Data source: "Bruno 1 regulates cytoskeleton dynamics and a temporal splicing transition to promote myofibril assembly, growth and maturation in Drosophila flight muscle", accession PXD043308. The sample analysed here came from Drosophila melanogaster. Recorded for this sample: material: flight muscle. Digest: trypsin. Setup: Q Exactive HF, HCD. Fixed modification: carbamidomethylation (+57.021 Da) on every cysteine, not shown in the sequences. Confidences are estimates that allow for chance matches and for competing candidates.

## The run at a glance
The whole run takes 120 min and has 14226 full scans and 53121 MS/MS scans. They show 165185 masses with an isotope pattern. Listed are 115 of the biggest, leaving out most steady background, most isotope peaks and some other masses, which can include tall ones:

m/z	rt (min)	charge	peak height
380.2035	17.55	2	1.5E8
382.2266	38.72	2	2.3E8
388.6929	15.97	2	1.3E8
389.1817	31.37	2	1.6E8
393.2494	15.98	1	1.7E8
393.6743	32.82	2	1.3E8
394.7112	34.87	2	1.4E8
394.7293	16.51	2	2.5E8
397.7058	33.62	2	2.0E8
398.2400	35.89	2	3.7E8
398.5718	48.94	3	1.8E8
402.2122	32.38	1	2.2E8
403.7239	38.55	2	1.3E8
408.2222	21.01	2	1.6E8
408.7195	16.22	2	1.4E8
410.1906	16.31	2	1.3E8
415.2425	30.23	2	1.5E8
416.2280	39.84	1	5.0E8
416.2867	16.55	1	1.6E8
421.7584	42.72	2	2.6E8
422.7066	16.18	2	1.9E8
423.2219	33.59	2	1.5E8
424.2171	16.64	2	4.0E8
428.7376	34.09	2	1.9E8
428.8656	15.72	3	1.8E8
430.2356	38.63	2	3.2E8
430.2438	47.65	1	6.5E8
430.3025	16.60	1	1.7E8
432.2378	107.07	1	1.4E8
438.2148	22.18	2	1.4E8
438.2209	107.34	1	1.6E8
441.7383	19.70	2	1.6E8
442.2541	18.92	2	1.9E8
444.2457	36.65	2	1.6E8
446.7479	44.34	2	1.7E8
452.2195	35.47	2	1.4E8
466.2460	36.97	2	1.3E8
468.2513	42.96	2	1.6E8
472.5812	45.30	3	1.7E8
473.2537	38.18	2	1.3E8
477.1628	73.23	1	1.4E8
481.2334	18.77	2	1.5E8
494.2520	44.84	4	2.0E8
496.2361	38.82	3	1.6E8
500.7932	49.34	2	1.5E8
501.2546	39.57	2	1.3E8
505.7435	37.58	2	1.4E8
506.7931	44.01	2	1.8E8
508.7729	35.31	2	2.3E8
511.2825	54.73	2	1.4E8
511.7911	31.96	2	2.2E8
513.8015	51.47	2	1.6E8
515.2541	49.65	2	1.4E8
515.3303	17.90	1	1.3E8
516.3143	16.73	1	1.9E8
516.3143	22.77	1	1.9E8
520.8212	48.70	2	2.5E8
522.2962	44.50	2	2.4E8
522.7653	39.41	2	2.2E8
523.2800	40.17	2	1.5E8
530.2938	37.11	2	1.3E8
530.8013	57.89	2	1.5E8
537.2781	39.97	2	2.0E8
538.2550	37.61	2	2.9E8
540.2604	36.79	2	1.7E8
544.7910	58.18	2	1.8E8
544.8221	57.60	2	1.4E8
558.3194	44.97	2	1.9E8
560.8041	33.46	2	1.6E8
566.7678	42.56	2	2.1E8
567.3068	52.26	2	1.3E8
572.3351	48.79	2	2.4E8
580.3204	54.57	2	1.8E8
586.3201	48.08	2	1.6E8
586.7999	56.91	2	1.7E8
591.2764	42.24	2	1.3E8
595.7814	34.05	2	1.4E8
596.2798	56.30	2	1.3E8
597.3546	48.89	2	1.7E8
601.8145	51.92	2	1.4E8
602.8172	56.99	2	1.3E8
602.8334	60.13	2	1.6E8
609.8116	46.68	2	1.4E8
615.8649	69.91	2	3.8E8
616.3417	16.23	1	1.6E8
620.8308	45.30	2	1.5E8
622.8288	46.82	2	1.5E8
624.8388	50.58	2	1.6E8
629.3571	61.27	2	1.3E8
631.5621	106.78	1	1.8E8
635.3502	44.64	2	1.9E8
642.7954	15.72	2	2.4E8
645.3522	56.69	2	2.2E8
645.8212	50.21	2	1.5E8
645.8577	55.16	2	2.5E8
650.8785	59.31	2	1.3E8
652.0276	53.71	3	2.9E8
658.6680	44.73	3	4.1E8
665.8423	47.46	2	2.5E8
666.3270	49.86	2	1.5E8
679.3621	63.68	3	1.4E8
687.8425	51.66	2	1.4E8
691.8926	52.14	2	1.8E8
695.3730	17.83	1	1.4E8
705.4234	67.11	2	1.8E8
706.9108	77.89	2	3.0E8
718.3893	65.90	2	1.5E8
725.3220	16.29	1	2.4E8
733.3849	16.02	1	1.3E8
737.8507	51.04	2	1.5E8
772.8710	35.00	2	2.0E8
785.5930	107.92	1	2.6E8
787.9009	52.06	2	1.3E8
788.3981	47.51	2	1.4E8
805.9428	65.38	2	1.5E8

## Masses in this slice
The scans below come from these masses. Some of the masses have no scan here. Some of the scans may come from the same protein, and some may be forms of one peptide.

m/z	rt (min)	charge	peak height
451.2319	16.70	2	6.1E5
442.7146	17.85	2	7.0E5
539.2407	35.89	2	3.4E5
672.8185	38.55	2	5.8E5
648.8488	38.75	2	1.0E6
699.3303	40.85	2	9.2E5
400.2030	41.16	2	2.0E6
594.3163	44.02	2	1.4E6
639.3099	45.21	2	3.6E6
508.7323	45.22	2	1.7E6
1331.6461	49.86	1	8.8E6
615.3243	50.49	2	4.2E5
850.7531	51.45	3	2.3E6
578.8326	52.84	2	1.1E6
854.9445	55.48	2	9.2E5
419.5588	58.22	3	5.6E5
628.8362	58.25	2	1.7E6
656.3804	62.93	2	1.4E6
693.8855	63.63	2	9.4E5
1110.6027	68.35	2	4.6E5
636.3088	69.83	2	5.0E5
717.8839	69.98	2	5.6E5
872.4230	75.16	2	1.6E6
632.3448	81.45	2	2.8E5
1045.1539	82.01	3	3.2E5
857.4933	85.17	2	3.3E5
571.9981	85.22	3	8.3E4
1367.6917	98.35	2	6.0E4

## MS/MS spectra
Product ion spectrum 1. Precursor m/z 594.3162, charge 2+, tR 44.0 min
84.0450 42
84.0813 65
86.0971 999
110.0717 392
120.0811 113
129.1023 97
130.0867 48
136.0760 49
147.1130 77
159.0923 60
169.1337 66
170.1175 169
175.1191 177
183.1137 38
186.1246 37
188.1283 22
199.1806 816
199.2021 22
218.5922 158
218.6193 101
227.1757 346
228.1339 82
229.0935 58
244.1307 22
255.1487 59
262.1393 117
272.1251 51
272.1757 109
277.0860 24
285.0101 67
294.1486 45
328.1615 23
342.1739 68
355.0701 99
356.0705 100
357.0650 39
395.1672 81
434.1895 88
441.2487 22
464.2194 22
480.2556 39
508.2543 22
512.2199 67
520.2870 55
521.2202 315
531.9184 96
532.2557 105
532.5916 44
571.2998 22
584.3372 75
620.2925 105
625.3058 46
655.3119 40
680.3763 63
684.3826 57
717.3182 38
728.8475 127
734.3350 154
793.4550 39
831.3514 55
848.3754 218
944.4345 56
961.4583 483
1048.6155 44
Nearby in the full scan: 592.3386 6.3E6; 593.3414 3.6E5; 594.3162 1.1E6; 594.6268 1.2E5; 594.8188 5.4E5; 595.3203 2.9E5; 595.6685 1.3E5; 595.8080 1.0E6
Match: LILNNVSGDDK (0.99)
Source protein: Isoform B of Titin (sls, Q9I7U4-3) (or a close relative)
Explained peaks:
imm. K-17: 84.0813
imm. L/I: 86.0971
y(1)-18: 129.1023
y(1)-17: 130.0867
y(1): 147.1130
a(2): 199.1806
b(2): 227.1757
int LN: 228.1339
int NN: 229.0935
y(2)-18: 244.1307
y(2): 262.1393
int NNV: 328.1615
y(4): 434.1895
int LNNV: 441.2487
y(5): 521.2202
y(6): 620.2925
y(7): 734.3350
b(8)-18: 793.4550
y(8)-17: 831.3514
y(8): 848.3754
y(9)-17: 944.4345
y(9): 961.4583

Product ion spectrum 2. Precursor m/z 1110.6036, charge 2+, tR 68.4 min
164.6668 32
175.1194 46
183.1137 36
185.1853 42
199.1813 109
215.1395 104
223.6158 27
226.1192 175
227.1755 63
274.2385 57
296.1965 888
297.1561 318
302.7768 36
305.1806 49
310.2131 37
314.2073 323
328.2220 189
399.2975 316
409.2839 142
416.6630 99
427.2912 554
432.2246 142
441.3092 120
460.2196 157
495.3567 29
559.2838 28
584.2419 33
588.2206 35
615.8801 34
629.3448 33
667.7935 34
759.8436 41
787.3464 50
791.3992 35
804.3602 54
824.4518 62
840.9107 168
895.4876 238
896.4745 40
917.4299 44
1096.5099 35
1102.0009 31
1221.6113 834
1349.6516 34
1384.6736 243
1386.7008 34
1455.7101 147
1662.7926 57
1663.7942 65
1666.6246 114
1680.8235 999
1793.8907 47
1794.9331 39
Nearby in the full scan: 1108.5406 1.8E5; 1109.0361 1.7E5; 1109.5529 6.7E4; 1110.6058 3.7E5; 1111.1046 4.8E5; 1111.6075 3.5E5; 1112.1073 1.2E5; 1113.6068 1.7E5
Match: VTLIIPQAYPNDAGSYVLSAK (0.90)
Source protein: Isoform B of Titin (sls, Q9I7U4-3) (or a close relative)
Explained peaks:
b(2)-18: 183.1137
int LI-28: 199.1813
int TL: 215.1395
int PQ: 226.1192
int LI: 227.1755
b(3)-18: 296.1965
int PQA: 297.1561
y(3): 305.1806
int TLI-18: 310.2131
b(3): 314.2073
int TLI: 328.2220
a(4): 399.2975
b(4)-18: 409.2839
b(4): 427.2912
int TLII: 441.3092
int PQAY: 460.2196
y(8): 824.4518
y(16)^2+: 840.9107
y(9): 895.4876
y(12): 1221.6113
y(13): 1384.6736
y(14): 1455.7101
y(16)-17: 1663.7942
y(16): 1680.8235
y(17): 1793.8907

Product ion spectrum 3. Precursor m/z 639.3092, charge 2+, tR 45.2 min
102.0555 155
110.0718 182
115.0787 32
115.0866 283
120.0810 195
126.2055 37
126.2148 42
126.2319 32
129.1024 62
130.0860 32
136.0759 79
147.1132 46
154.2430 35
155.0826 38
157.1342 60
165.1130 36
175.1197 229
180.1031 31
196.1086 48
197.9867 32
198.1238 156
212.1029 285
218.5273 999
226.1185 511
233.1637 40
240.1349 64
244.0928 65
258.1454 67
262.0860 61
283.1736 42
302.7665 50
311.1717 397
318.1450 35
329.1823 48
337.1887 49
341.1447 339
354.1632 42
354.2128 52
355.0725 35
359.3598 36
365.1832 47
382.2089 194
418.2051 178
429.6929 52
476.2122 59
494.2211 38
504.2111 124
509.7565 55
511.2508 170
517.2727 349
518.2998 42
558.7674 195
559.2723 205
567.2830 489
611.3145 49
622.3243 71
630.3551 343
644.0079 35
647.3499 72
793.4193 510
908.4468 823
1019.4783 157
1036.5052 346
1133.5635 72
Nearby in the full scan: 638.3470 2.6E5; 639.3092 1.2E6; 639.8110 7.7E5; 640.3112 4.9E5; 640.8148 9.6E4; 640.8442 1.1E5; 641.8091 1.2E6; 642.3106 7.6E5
Match: GSPQDYIVNER (0.99)
Source protein: Tetraspanin (Tsp42Ef, Q7K010)
Explained peaks:
imm. E: 102.0555
imm. Y: 136.0759
y(1): 175.1197
int PQD: 341.1447
y(3): 418.2051
int PQDY: 504.2111
y(8)-18^2+: 509.7565
y(4): 517.2727
y(9)-17^2+: 558.7674
y(9)-17^2+ M+1: 559.2723
y(9)^2+: 567.2830
y(5): 630.3551
y(6): 793.4193
y(7): 908.4468
y(8)-17: 1019.4783
y(8): 1036.5052
y(9): 1133.5635

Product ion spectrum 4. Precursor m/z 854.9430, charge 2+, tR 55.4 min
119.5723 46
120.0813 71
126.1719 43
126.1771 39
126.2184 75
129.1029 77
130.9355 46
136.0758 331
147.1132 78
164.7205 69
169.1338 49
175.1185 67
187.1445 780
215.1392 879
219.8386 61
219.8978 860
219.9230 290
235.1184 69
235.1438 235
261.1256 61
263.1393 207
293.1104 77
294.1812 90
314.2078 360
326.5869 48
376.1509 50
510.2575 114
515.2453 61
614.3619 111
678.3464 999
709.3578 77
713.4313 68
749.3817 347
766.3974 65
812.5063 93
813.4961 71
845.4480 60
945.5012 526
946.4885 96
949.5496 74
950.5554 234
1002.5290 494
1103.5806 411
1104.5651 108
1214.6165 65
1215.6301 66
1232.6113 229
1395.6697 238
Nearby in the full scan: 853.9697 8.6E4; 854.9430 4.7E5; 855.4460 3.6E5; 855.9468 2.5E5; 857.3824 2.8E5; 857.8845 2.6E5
Match: TIVYETGPVAPASEFK (0.99)
Source protein: Isoform B of Titin (sls, Q9I7U4-3) (or a close relative)
Explained peaks:
imm. F: 120.0813
y(1)-18: 129.1029
imm. Y: 136.0758
y(1): 147.1132
a(2): 187.1445
b(2): 215.1392
int VY-28: 235.1438
int VY: 263.1393
y(2): 294.1812
b(3): 314.2078
y(4): 510.2575
y(6): 678.3464
y(7): 749.3817
y(9): 945.5012
y(10): 1002.5290
y(11): 1103.5806
y(12)-18: 1214.6165
y(12)-18 M+1: 1215.6301
y(12): 1232.6113
y(13): 1395.6697

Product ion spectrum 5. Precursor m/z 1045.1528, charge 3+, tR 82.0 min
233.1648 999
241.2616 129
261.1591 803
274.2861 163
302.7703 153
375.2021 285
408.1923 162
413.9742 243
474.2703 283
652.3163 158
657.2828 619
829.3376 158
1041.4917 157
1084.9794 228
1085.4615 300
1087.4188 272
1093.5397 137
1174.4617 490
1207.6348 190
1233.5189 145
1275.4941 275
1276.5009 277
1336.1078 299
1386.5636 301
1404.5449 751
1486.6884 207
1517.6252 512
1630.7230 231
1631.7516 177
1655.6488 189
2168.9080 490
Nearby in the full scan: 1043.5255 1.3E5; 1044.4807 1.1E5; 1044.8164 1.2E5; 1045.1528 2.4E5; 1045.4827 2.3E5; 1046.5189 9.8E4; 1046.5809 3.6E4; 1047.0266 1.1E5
Match: FLNSPISGFPFYMLIETSGSNGDHDEEK selected as M+2 (0.90)
Source protein: D-2-hydroxyglutarate dehydrogenase, mitochondrial (CG3835, A0A0F6QCQ6)
Explained peaks:
a(2): 233.1648
b(2): 261.1591
b(3): 375.2021
int PFY: 408.1923
int PFYML: 652.3163
y(5): 657.2828
y(7): 829.3376
y(19)^2+: 1084.9794
y(10): 1087.4188
y(11): 1174.4617
b(11): 1207.6348
y(12): 1275.4941
y(12) M+1: 1276.5009
y(13)-18: 1386.5636
y(13): 1404.5449
y(14): 1517.6252
y(15): 1630.7230
y(19): 2168.9080

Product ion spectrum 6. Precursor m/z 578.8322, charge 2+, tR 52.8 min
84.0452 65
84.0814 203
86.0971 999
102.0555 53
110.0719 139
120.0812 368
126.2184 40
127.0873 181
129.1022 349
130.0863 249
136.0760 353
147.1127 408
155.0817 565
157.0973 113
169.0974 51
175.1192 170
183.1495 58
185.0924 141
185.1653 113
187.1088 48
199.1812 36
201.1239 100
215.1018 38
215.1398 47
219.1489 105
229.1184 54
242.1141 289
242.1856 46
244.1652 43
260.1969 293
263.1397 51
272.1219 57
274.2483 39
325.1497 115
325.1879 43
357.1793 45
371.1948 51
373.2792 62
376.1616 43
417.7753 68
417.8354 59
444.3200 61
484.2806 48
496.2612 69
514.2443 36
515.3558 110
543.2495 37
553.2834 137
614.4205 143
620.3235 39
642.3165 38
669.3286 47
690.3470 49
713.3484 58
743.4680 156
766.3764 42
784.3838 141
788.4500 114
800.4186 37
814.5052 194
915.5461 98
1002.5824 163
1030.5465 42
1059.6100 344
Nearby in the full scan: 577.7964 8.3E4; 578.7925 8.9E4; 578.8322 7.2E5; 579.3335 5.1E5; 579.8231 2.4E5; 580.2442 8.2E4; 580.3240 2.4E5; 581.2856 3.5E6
Match: PGSTAEVAAILK (0.99)
Source protein: D-2-hydroxyglutarate dehydrogenase, mitochondrial (CG3835, A0A0F6QCQ6)
Explained peaks:
imm. E-18: 84.0452
imm. K-17: 84.0814
imm. L/I: 86.0971
imm. E: 102.0555
a(2): 127.0873
y(1)-18: 129.1022
y(1)-17: 130.0863
y(1): 147.1127
b(2): 155.0817
int EV-28: 201.1239
int EV: 229.1184
b(3): 242.1141
y(2)-18: 242.1856
y(2): 260.1969
b(4)-18: 325.1497
int AEVA: 371.1948
y(3): 373.2792
y(4): 444.3200
y(5): 515.3558
y(6): 614.4205
b(7): 642.3165
b(8): 713.3484
y(7): 743.4680
b(9)-18: 766.3764
b(9): 784.3838
y(8): 814.5052
y(9): 915.5461
y(10): 1002.5824
y(11): 1059.6100

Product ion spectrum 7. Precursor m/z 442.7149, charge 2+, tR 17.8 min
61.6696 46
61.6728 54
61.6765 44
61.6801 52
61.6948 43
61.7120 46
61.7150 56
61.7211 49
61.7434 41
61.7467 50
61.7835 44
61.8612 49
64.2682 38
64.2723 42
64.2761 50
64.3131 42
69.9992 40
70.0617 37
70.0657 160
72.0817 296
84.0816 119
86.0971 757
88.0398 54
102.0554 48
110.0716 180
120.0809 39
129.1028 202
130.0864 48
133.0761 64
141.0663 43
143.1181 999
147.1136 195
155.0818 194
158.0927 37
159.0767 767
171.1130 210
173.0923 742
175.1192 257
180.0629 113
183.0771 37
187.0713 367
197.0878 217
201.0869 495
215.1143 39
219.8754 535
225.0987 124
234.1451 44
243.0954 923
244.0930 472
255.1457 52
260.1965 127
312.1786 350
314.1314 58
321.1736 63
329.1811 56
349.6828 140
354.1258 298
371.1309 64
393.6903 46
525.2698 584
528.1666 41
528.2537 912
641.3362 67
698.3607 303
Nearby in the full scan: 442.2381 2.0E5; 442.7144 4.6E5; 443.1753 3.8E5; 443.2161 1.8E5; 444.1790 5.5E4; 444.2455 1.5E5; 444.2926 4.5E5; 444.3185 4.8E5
Match: DAGISEHR (0.95)
Source protein: Isoform B of Titin (sls, Q9I7U4-3) (or a close relative)
Explained peaks:
imm. L/I: 86.0971
a(1): 88.0398
imm. E: 102.0554
imm. H: 110.0716
y(1)-17: 158.0927
a(2): 159.0767
y(1): 175.1192
b(2): 187.0713
b(3): 244.0930
y(2): 312.1786
y(5)^2+: 321.1736
int AGIS: 329.1811
y(6)^2+: 349.6828
y(4): 528.2537
y(5): 641.3362
y(6): 698.3607

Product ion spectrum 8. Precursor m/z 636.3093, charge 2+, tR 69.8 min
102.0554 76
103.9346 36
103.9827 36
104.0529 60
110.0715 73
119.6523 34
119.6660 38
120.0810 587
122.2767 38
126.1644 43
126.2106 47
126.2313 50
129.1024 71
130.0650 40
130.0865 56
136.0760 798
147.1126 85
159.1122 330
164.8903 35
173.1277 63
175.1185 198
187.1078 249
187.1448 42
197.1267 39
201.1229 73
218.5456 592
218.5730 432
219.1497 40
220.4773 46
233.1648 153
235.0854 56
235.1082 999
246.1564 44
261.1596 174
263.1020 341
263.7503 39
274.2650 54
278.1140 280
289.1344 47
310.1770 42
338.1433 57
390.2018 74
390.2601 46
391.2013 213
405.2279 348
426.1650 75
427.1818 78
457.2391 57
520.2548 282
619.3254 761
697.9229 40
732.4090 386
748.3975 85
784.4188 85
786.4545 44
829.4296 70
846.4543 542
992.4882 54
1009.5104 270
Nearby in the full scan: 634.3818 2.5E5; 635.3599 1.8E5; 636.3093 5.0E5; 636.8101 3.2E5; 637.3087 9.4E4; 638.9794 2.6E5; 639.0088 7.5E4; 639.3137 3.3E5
Match: DFYNIVDVMR (0.99)
Source protein: D-2-hydroxyglutarate dehydrogenase, mitochondrial (CG3835, A0A0F6QCQ6)
Explained peaks:
imm. M: 104.0529
imm. F: 120.0810
imm. Y: 136.0760
y(1): 175.1185
a(2): 235.1082
b(2): 263.1020
int YN: 278.1140
y(2)-17: 289.1344
y(3): 405.2279
b(3): 426.1650
y(4): 520.2548
y(5): 619.3254
y(6): 732.4090
y(7)-17: 829.4296
y(7): 846.4543
y(8)-17: 992.4882
y(8): 1009.5104

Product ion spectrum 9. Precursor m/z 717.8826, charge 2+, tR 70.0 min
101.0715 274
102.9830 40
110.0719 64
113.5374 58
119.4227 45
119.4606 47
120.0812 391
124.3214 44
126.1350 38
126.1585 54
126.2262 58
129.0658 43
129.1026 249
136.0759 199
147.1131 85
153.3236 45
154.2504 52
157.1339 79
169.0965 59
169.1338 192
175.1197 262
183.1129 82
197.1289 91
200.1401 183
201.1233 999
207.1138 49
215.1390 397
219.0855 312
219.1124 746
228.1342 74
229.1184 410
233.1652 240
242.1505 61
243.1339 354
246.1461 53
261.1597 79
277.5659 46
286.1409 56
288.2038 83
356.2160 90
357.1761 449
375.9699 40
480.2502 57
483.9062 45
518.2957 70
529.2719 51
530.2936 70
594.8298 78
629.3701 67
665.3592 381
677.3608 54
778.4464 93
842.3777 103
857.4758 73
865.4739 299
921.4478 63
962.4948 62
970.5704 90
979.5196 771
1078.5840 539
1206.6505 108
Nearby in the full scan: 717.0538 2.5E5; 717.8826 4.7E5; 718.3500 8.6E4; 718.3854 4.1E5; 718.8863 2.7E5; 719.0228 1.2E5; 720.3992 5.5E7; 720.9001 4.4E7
Match: DIQVNSIFTELR (0.99)
Source protein: Isoform B of Titin (sls, Q9I7U4-3) (or a close relative)
Explained peaks:
imm. Q: 101.0715
imm. F: 120.0812
y(1): 175.1197
int QV-28: 200.1401
a(2): 201.1233
int EL-28: 215.1390
int QV: 228.1342
b(2): 229.1184
int IF-28: 233.1652
int IQ: 242.1505
int EL: 243.1339
int IF: 261.1597
y(2): 288.2038
b(3): 357.1761
y(4): 518.2957
y(10)-18^2+: 594.8298
y(5): 665.3592
y(6): 778.4464
y(7): 865.4739
y(8)-17: 962.4948
y(8): 979.5196
y(9): 1078.5840
y(10): 1206.6505

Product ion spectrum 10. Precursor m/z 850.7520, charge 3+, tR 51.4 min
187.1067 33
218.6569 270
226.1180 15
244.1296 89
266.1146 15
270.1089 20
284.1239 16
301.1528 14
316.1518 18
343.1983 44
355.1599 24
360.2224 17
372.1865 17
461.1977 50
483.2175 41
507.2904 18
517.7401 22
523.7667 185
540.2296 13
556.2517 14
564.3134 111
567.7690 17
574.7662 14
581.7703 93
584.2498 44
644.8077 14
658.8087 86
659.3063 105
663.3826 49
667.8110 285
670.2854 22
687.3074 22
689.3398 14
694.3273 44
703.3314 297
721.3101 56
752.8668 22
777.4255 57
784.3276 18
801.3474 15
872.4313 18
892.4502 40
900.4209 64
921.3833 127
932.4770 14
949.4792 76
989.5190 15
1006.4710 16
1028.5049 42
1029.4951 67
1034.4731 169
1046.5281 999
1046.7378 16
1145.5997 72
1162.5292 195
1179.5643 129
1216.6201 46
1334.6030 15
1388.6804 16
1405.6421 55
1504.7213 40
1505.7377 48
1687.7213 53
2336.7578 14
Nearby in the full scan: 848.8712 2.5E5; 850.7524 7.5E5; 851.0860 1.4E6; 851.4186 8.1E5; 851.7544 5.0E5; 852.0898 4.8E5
Match: not identified

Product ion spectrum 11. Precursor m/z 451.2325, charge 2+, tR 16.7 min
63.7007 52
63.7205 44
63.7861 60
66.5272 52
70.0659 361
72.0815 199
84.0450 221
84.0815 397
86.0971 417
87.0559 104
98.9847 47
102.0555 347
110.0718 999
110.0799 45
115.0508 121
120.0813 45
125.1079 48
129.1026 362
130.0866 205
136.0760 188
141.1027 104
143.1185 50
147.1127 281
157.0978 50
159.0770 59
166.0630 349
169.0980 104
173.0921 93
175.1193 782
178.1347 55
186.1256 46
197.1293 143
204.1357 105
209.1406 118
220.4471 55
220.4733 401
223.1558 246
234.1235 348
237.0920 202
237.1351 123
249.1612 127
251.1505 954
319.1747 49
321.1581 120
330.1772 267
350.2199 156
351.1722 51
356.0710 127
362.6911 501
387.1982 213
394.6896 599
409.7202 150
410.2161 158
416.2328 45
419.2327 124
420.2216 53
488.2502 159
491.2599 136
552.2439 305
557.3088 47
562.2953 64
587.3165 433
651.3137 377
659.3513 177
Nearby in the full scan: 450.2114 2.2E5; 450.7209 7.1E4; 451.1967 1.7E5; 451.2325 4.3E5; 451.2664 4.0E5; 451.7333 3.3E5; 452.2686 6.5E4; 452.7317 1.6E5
Match: LHVSNM[+15.9949]GK (0.99)
Source protein: FACT complex subunit Ssrp1 (Ssrp, Q05344)
Explained peaks:
imm. V: 72.0815
imm. K-17: 84.0815
imm. L/I: 86.0971
imm. N: 87.0559
imm. H: 110.0718
y(1)-18: 129.1026
y(1)-17: 130.0866
y(1): 147.1127
y(2)-18: 186.1256
y(2): 204.1357
a(2): 223.1558
b(2): 251.1505
b(3): 350.2199
y(3): 351.1722
y(7)-64^2+: 362.6911
y(7)^2+: 394.6896
precursor-64^2+: 419.2327
y(5)-64: 488.2502
y(5): 552.2439
y(6)-64: 587.3165
y(6): 651.3137

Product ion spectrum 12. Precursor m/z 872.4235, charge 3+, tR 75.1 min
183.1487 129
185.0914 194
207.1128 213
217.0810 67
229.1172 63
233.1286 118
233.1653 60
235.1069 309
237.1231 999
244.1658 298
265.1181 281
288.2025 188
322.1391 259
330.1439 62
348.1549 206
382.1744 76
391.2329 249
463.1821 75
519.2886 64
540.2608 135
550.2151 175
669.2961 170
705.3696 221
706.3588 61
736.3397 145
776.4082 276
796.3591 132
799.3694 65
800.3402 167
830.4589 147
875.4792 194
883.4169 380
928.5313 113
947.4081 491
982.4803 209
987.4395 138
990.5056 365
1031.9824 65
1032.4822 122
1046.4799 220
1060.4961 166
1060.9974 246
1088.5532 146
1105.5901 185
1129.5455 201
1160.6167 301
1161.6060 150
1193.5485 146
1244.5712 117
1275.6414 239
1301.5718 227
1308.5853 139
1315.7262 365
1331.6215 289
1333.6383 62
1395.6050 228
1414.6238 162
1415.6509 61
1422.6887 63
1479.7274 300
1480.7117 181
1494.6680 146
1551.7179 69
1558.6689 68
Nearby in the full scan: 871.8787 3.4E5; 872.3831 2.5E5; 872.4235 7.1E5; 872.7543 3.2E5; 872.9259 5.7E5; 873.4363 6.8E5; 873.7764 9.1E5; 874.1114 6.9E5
Match: unassigned

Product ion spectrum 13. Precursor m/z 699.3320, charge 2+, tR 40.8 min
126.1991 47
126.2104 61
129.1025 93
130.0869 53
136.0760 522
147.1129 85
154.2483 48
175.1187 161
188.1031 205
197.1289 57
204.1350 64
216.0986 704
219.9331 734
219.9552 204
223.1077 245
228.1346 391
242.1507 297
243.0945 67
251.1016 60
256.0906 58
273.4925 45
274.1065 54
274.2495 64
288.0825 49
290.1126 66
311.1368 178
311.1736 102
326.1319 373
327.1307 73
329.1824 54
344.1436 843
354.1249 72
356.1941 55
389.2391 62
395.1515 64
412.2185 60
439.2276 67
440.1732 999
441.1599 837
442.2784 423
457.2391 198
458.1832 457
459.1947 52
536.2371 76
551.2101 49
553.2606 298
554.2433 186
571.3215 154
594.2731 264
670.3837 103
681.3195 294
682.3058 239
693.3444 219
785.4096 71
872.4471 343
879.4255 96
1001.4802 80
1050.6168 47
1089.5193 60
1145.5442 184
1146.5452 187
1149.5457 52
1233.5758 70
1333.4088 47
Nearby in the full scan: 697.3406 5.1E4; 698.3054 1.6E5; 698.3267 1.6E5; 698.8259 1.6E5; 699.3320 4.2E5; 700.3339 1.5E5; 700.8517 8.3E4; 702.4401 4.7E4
Match: YSGSESDVEPGIR selected as M+2 (0.90)
Source protein: Isoform B of Titin (sls, Q9I7U4-3) (or a close relative)
Explained peaks:
imm. Y: 136.0760
y(1): 175.1187
a(2): 223.1077
b(2): 251.1016
b(3)-18: 290.1126
b(4): 395.1515
y(4): 442.2784
y(5): 571.3215
y(6): 670.3837
y(7): 785.4096
y(8): 872.4471
y(9): 1001.4802
y(11): 1145.5442
y(11) M+1: 1146.5452

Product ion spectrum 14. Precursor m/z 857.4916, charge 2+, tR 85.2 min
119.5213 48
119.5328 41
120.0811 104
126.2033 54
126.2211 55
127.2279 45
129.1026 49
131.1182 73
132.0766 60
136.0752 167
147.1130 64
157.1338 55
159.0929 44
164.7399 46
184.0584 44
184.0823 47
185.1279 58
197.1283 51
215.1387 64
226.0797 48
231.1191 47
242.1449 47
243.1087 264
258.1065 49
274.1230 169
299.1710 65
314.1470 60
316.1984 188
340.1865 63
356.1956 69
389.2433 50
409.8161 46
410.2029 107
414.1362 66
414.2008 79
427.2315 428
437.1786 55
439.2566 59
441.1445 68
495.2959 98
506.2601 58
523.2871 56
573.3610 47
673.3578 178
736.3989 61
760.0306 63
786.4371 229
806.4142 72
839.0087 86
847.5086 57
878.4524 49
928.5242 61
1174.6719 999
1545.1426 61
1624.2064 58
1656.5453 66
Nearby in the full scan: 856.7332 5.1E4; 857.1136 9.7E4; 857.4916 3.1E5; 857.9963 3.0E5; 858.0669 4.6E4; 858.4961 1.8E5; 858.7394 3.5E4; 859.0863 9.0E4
Match: LANQIPEIVYALLEK (0.99)
Source protein: FAM172 family protein homolog CG10038 (CG10038, Q95RN0)
Explained peaks:
y(1)-18: 129.1026
imm. Y: 136.0752
y(1): 147.1130
a(2): 157.1338
b(2): 185.1279
b(3): 299.1710
int ANQ: 314.1470
int IPE: 340.1865
int NQI: 356.1956
y(3): 389.2433
b(4)-17: 410.2029
b(4): 427.2315
int PEIV: 439.2566
b(5)-17: 523.2871
y(5): 573.3610
int PEIVYA: 673.3578
y(10): 1174.6719

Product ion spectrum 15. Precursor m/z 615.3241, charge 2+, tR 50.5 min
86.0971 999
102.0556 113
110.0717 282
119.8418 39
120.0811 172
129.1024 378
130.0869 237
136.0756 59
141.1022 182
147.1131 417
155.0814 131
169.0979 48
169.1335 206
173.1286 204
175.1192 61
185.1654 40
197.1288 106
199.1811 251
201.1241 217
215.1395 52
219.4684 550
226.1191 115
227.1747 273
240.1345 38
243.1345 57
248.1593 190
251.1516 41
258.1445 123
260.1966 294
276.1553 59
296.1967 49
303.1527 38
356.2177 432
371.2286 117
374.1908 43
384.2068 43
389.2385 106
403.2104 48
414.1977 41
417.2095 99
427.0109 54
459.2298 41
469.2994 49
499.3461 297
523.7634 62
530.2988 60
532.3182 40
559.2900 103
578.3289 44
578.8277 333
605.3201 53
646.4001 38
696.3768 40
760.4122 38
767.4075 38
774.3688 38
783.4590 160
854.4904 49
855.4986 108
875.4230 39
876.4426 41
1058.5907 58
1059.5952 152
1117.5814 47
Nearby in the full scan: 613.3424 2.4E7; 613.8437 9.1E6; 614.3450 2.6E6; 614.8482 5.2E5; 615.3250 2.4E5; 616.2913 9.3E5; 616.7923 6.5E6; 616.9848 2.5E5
Match: TIFTSYQLEK (0.65) or something else (0.35)
Source protein: Visual system homeobox 2 (Vsx2, X2JDS9), if the peptide is right
Explained peaks:
imm. L/I: 86.0971
imm. E: 102.0556
imm. F: 120.0811
y(1)-18: 129.1024
y(1)-17: 130.0869
imm. Y: 136.0756
y(1): 147.1131
b(2)-18: 197.1288
b(2): 215.1395
y(2)-18: 258.1445
y(2): 276.1553
y(3)-18: 371.2286
y(6)^2+: 384.2068
y(3): 389.2385
y(6): 767.4075

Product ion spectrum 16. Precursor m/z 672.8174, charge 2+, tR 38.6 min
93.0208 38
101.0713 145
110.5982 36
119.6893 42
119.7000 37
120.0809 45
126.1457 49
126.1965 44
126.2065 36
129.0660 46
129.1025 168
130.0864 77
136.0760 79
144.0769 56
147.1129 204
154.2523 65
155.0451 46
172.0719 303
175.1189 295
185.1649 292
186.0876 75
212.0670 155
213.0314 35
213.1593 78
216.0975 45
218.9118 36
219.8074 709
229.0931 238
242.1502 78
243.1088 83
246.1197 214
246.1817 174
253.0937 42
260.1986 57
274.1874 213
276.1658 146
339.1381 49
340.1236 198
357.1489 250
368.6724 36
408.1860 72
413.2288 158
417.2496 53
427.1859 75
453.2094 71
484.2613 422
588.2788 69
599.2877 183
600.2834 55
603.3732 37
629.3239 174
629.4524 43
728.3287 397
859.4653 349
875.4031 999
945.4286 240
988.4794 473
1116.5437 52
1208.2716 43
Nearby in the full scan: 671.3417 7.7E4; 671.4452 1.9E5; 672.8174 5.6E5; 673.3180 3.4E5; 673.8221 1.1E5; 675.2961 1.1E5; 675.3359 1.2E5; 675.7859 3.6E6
Match: NGGQLFEDAHTR (0.99)
Source protein: Isoform B of Titin (sls, Q9I7U4-3) (or a close relative)
Explained peaks:
imm. Q: 101.0713
imm. F: 120.0809
a(2): 144.0769
b(2)-17: 155.0451
b(2): 172.0719
y(1): 175.1189
int GQ: 186.0876
b(3)-17: 212.0670
b(3): 229.0931
int QL: 242.1502
int GGQ: 243.1088
y(2): 276.1658
b(4)-18: 339.1381
b(4)-17: 340.1236
b(4): 357.1489
y(3): 413.2288
b(5)-17: 453.2094
y(4): 484.2613
y(5): 599.2877
b(6)-17: 600.2834
y(6): 728.3287
y(7): 875.4031
y(8): 988.4794
y(9): 1116.5437

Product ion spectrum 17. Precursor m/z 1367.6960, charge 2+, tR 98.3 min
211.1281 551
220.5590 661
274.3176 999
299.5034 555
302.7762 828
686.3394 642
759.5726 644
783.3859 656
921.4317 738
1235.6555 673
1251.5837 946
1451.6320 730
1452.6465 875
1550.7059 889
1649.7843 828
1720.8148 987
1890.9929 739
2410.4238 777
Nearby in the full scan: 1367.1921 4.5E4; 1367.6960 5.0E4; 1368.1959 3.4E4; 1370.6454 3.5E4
Match: VLSVDEVTGIAVVEAGCILENFDQR selected as M+1 (0.90)
Source protein: D-2-hydroxyglutarate dehydrogenase, mitochondrial (CG3835, A0A0F6QCQ6)
Explained peaks:
y(7): 921.4317
y(10): 1251.5837
y(12): 1451.6320
y(12) M+1: 1452.6465
y(13): 1550.7059
y(14): 1649.7843
y(15): 1720.8148

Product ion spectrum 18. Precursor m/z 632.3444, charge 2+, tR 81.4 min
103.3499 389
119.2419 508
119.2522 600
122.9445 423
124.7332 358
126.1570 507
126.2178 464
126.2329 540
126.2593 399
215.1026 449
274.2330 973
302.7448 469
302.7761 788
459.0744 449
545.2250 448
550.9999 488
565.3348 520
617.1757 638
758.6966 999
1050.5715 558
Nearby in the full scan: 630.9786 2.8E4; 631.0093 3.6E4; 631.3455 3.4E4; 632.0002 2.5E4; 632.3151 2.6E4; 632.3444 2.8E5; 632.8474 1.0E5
Match: VDLEELISAFK (0.60) or something else (0.40)
Source protein: GH25190p (SCaMC, Q8MR46), if the peptide is right
Explained peaks:
b(2): 215.1026
y(5): 565.3348

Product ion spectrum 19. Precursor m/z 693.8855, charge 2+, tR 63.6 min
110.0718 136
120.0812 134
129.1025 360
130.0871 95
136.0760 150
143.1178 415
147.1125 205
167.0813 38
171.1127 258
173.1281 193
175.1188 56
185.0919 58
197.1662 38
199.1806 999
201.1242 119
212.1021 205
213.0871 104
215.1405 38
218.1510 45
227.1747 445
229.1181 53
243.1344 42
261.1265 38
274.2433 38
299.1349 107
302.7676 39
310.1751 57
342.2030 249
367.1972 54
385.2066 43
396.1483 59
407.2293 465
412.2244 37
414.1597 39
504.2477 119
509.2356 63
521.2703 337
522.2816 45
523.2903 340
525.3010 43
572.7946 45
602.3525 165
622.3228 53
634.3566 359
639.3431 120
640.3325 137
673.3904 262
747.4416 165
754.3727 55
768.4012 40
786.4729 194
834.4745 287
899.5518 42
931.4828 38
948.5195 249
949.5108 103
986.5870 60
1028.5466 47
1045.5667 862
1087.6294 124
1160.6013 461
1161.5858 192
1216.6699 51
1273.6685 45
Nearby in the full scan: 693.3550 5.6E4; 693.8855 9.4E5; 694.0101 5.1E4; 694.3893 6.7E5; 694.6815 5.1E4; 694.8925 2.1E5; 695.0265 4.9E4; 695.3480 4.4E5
Match: LLDPNSILNPYK (0.99)
Source protein: D-2-hydroxyglutarate dehydrogenase, mitochondrial (CG3835, A0A0F6QCQ6)
Explained peaks:
y(1)-18: 129.1025
y(1)-17: 130.0871
imm. Y: 136.0760
y(1): 147.1125
int SI-28: 173.1281
int DP-28: 185.0919
a(2): 199.1806
int SI: 201.1242
int PN: 212.1021
int DP: 213.0871
b(2): 227.1747
int LD: 229.1181
int PNS: 299.1349
y(2): 310.1751
b(3): 342.2030
y(3): 407.2293
int DPNS: 414.1597
y(4)-17: 504.2477
y(4): 521.2703
y(9)^2+: 523.2903
int PNSIL: 525.3010
b(6)-18: 622.3228
y(5): 634.3566
int PNSILN: 639.3431
b(6): 640.3325
y(6): 747.4416
y(7): 834.4745
y(8)-17: 931.4828
y(8): 948.5195
y(9)-17: 1028.5466
y(9): 1045.5667
y(10): 1160.6013
y(11): 1273.6685
Another precursor seems to contribute: AVETSLLAAAELAK [z=2] - b(2) 171.1127, y(2) 218.1510, y(6) 602.3525, y(7) 673.3904, y(8) 786.4729, y(9) 899.5518, y(10) 986.5870

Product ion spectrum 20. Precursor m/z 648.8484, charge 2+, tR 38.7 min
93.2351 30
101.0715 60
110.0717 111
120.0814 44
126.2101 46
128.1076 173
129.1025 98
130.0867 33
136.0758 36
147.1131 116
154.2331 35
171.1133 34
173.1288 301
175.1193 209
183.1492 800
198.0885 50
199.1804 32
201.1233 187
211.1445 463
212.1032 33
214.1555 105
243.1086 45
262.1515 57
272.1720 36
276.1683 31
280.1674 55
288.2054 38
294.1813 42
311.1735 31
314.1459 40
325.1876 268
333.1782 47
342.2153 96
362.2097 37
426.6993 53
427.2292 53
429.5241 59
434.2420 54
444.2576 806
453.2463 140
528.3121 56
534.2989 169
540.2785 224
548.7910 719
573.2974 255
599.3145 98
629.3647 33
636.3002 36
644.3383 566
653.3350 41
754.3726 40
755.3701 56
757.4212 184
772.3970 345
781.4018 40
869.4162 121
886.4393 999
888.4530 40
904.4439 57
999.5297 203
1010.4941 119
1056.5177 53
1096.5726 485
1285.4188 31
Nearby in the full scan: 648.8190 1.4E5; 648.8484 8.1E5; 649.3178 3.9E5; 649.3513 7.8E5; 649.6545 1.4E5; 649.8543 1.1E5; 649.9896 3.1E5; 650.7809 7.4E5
Match: VTPLNQAEPATR (0.99)
Source protein: Isoform B of Titin (sls, Q9I7U4-3) (or a close relative)
Explained peaks:
imm. Q: 101.0715
a(2): 173.1288
y(1): 175.1193
int PL-28: 183.1492
b(2): 201.1233
int PL: 211.1445
int NQ: 243.1086
y(2): 276.1683
b(3)-18: 280.1674
int NQA: 314.1459
int PLN: 325.1876
y(4)-17: 427.2292
y(4): 444.2576
int PLNQ: 453.2463
y(10)-17^2+: 540.2785
y(10)^2+: 548.7910
y(5): 573.2974
y(11)^2+: 599.3145
y(6): 644.3383
y(7)-17: 755.3701
y(7): 772.3970
y(8)-17: 869.4162
y(8): 886.4393
y(9): 999.5297
y(10): 1096.5726

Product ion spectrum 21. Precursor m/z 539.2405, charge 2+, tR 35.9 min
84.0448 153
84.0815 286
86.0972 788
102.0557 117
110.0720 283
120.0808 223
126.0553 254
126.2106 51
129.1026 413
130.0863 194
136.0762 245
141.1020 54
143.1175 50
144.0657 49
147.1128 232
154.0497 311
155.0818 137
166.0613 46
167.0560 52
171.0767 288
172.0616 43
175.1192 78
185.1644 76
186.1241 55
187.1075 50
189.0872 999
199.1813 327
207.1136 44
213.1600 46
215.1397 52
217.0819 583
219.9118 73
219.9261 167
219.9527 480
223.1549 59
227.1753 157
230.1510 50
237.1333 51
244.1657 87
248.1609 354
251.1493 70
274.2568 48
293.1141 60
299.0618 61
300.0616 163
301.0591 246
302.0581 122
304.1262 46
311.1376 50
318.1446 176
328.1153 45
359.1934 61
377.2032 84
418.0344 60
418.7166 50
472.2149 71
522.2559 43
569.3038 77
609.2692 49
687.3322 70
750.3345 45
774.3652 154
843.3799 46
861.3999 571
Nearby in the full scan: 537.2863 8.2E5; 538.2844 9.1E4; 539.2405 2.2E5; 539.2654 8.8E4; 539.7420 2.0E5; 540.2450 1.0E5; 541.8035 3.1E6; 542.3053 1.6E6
Match: SESSFYETK (0.99)
Source protein: Isoform B of Titin (sls, Q9I7U4-3) (or a close relative)
Explained peaks:
imm. E-18: 84.0448
imm. K-17: 84.0815
imm. E: 102.0557
imm. F: 120.0808
y(1)-18: 129.1026
y(1)-17: 130.0863
imm. Y: 136.0762
y(1): 147.1128
a(2): 189.0872
b(2): 217.0819
y(2)-18: 230.1510
y(2): 248.1609
y(3)-18: 359.1934
y(3): 377.2032
y(4)-18: 522.2559
y(5): 687.3322
y(6): 774.3652
y(7): 861.3999

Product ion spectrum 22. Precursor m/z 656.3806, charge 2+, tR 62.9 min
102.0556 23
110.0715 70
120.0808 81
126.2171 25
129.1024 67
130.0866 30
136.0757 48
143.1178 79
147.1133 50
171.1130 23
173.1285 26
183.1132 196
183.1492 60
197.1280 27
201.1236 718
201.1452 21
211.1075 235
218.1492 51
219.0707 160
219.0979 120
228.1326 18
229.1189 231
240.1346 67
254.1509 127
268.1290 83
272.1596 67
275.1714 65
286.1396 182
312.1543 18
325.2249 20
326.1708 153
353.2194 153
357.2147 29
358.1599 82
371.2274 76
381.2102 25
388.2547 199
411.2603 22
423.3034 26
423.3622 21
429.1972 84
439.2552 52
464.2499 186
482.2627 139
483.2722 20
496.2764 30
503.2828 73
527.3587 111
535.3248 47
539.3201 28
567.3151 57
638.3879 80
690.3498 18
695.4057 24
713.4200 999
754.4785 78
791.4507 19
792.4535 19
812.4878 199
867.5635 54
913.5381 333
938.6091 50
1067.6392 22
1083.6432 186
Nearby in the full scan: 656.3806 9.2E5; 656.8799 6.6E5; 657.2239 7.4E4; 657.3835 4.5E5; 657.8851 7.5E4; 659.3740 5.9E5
Match: EVGLTVPLDLGAK (0.99)
Source protein: D-2-hydroxyglutarate dehydrogenase, mitochondrial (CG3835, A0A0F6QCQ6)
Explained peaks:
a(1): 102.0556
y(1)-18: 129.1024
y(1)-17: 130.0866
int GL-28: 143.1178
y(1): 147.1133
int GL: 171.1130
int VP: 197.1280
a(2): 201.1236
b(2)-18: 211.1075
y(2): 218.1492
b(2): 229.1189
int GLT-18: 254.1509
b(3)-18: 268.1290
int GLT: 272.1596
y(3): 275.1714
b(3): 286.1396
int PLD: 326.1708
y(7)^2+: 357.2147
y(4)-17: 371.2274
b(4)-18: 381.2102
y(4): 388.2547
int LTVP: 411.2603
int PLDL: 439.2552
b(5)-18: 482.2627
int PLDLG: 496.2764
y(5): 503.2828
int PLDLGA: 567.3151
y(7)-18: 695.4057
y(7): 713.4200
y(8): 812.4878
y(9): 913.5381
y(11): 1083.6432

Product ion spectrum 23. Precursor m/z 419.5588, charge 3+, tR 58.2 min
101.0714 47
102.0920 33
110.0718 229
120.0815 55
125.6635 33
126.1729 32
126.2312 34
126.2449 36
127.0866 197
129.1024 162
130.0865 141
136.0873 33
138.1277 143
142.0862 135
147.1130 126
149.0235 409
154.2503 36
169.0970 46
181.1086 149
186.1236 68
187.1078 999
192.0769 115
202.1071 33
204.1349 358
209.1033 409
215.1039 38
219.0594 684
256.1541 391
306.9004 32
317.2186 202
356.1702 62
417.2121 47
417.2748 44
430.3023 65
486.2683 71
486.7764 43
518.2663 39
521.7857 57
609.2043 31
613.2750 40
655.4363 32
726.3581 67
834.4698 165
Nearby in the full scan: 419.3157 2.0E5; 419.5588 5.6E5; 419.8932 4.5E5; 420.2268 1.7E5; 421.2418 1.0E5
Match: DVAHFEQLLGK (0.99)
Source protein: D-2-hydroxyglutarate dehydrogenase, mitochondrial (CG3835, A0A0F6QCQ6)
Explained peaks:
imm. Q: 101.0714
imm. H: 110.0718
imm. F: 120.0815
y(1)-18: 129.1024
y(1)-17: 130.0865
y(1): 147.1130
int AH-28: 181.1086
y(2)-18: 186.1236
a(2): 187.1078
y(2): 204.1349
int AH: 209.1033
b(2): 215.1039
y(3): 317.2186
int AHF: 356.1702
y(4): 430.3023
y(8)^2+: 486.2683
b(9)-18^2+: 518.2663
y(9)^2+: 521.7857
y(7): 834.4698

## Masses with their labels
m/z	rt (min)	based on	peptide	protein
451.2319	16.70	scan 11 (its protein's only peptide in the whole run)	LHVSNM[+15.9949]GK	Ssrp (rests on one peptide)
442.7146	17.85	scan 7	DAGISEHR	sls (or a close relative)
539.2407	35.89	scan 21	SESSFYETK	sls (or a close relative)
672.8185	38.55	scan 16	NGGQLFEDAHTR	sls (or a close relative)
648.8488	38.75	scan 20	VTPLNQAEPATR	sls (or a close relative)
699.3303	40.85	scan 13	YSGSESDVEPGIR selected as M+2	sls (or a close relative)
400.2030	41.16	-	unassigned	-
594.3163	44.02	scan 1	LILNNVSGDDK	sls (or a close relative)
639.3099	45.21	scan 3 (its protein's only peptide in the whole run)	GSPQDYIVNER	Tsp42Ef (rests on one peptide)
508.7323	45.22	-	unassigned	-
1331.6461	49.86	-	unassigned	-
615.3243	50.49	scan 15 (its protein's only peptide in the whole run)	TIFTSYQLEK (uncertain)	Vsx2, if the peptide is right (rests on one peptide)
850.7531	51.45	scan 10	unassigned	-
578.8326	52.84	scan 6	PGSTAEVAAILK	D-2-hydroxyglutarate dehydrogenase, mitochondrial (A0A0F6QCQ6)
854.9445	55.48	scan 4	TIVYETGPVAPASEFK	sls (or a close relative)
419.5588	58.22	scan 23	DVAHFEQLLGK	D-2-hydroxyglutarate dehydrogenase, mitochondrial (A0A0F6QCQ6)
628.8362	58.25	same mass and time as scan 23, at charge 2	DVAHFEQLLGK	D-2-hydroxyglutarate dehydrogenase, mitochondrial (A0A0F6QCQ6)
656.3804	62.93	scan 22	EVGLTVPLDLGAK	D-2-hydroxyglutarate dehydrogenase, mitochondrial (A0A0F6QCQ6)
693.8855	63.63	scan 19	LLDPNSILNPYK	D-2-hydroxyglutarate dehydrogenase, mitochondrial (A0A0F6QCQ6)
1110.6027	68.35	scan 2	VTLIIPQAYPNDAGSYVLSAK	sls (or a close relative)
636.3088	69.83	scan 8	DFYNIVDVMR	D-2-hydroxyglutarate dehydrogenase, mitochondrial (A0A0F6QCQ6)
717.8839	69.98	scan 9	DIQVNSIFTELR	sls (or a close relative)
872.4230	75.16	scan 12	unassigned	-
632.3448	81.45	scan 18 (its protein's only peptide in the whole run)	VDLEELISAFK (uncertain)	SCaMC, if the peptide is right (rests on one peptide)
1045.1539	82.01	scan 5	FLNSPISGFPFYMLIETSGSNGDHDEEK selected as M+2	D-2-hydroxyglutarate dehydrogenase, mitochondrial (A0A0F6QCQ6)
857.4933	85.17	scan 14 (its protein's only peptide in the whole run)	LANQIPEIVYALLEK	CG10038 (rests on one peptide)
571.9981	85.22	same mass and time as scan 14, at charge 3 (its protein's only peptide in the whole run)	LANQIPEIVYALLEK	CG10038 (rests on one peptide)
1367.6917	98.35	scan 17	VLSVDEVTGIAVVEAGCILENFDQR selected as M+1	D-2-hydroxyglutarate dehydrogenase, mitochondrial (A0A0F6QCQ6)

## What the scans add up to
- Scans 1, 2, 4, 7, 9, 13, 16, 20 and 21: 9 peptides of Isoform B of Titin (sls, Q9I7U4-3). These scans cover residues 210-221, 476-496, 621-632, 705-715, 1013-1024, 1115-1122, 1178-1193, 1653-1665 and 1695-1703 of its 17970 residues. Each could also come from a close relative.
- Scans 5, 6, 8, 17, 19, 22 and 23: 7 peptides of D-2-hydroxyglutarate dehydrogenase, mitochondrial (CG3835, A0A0F6QCQ6). These scans cover residues 81-91, 120-131, 170-194, 197-209, 341-368, 425-434 and 519-530 of its 533 residues.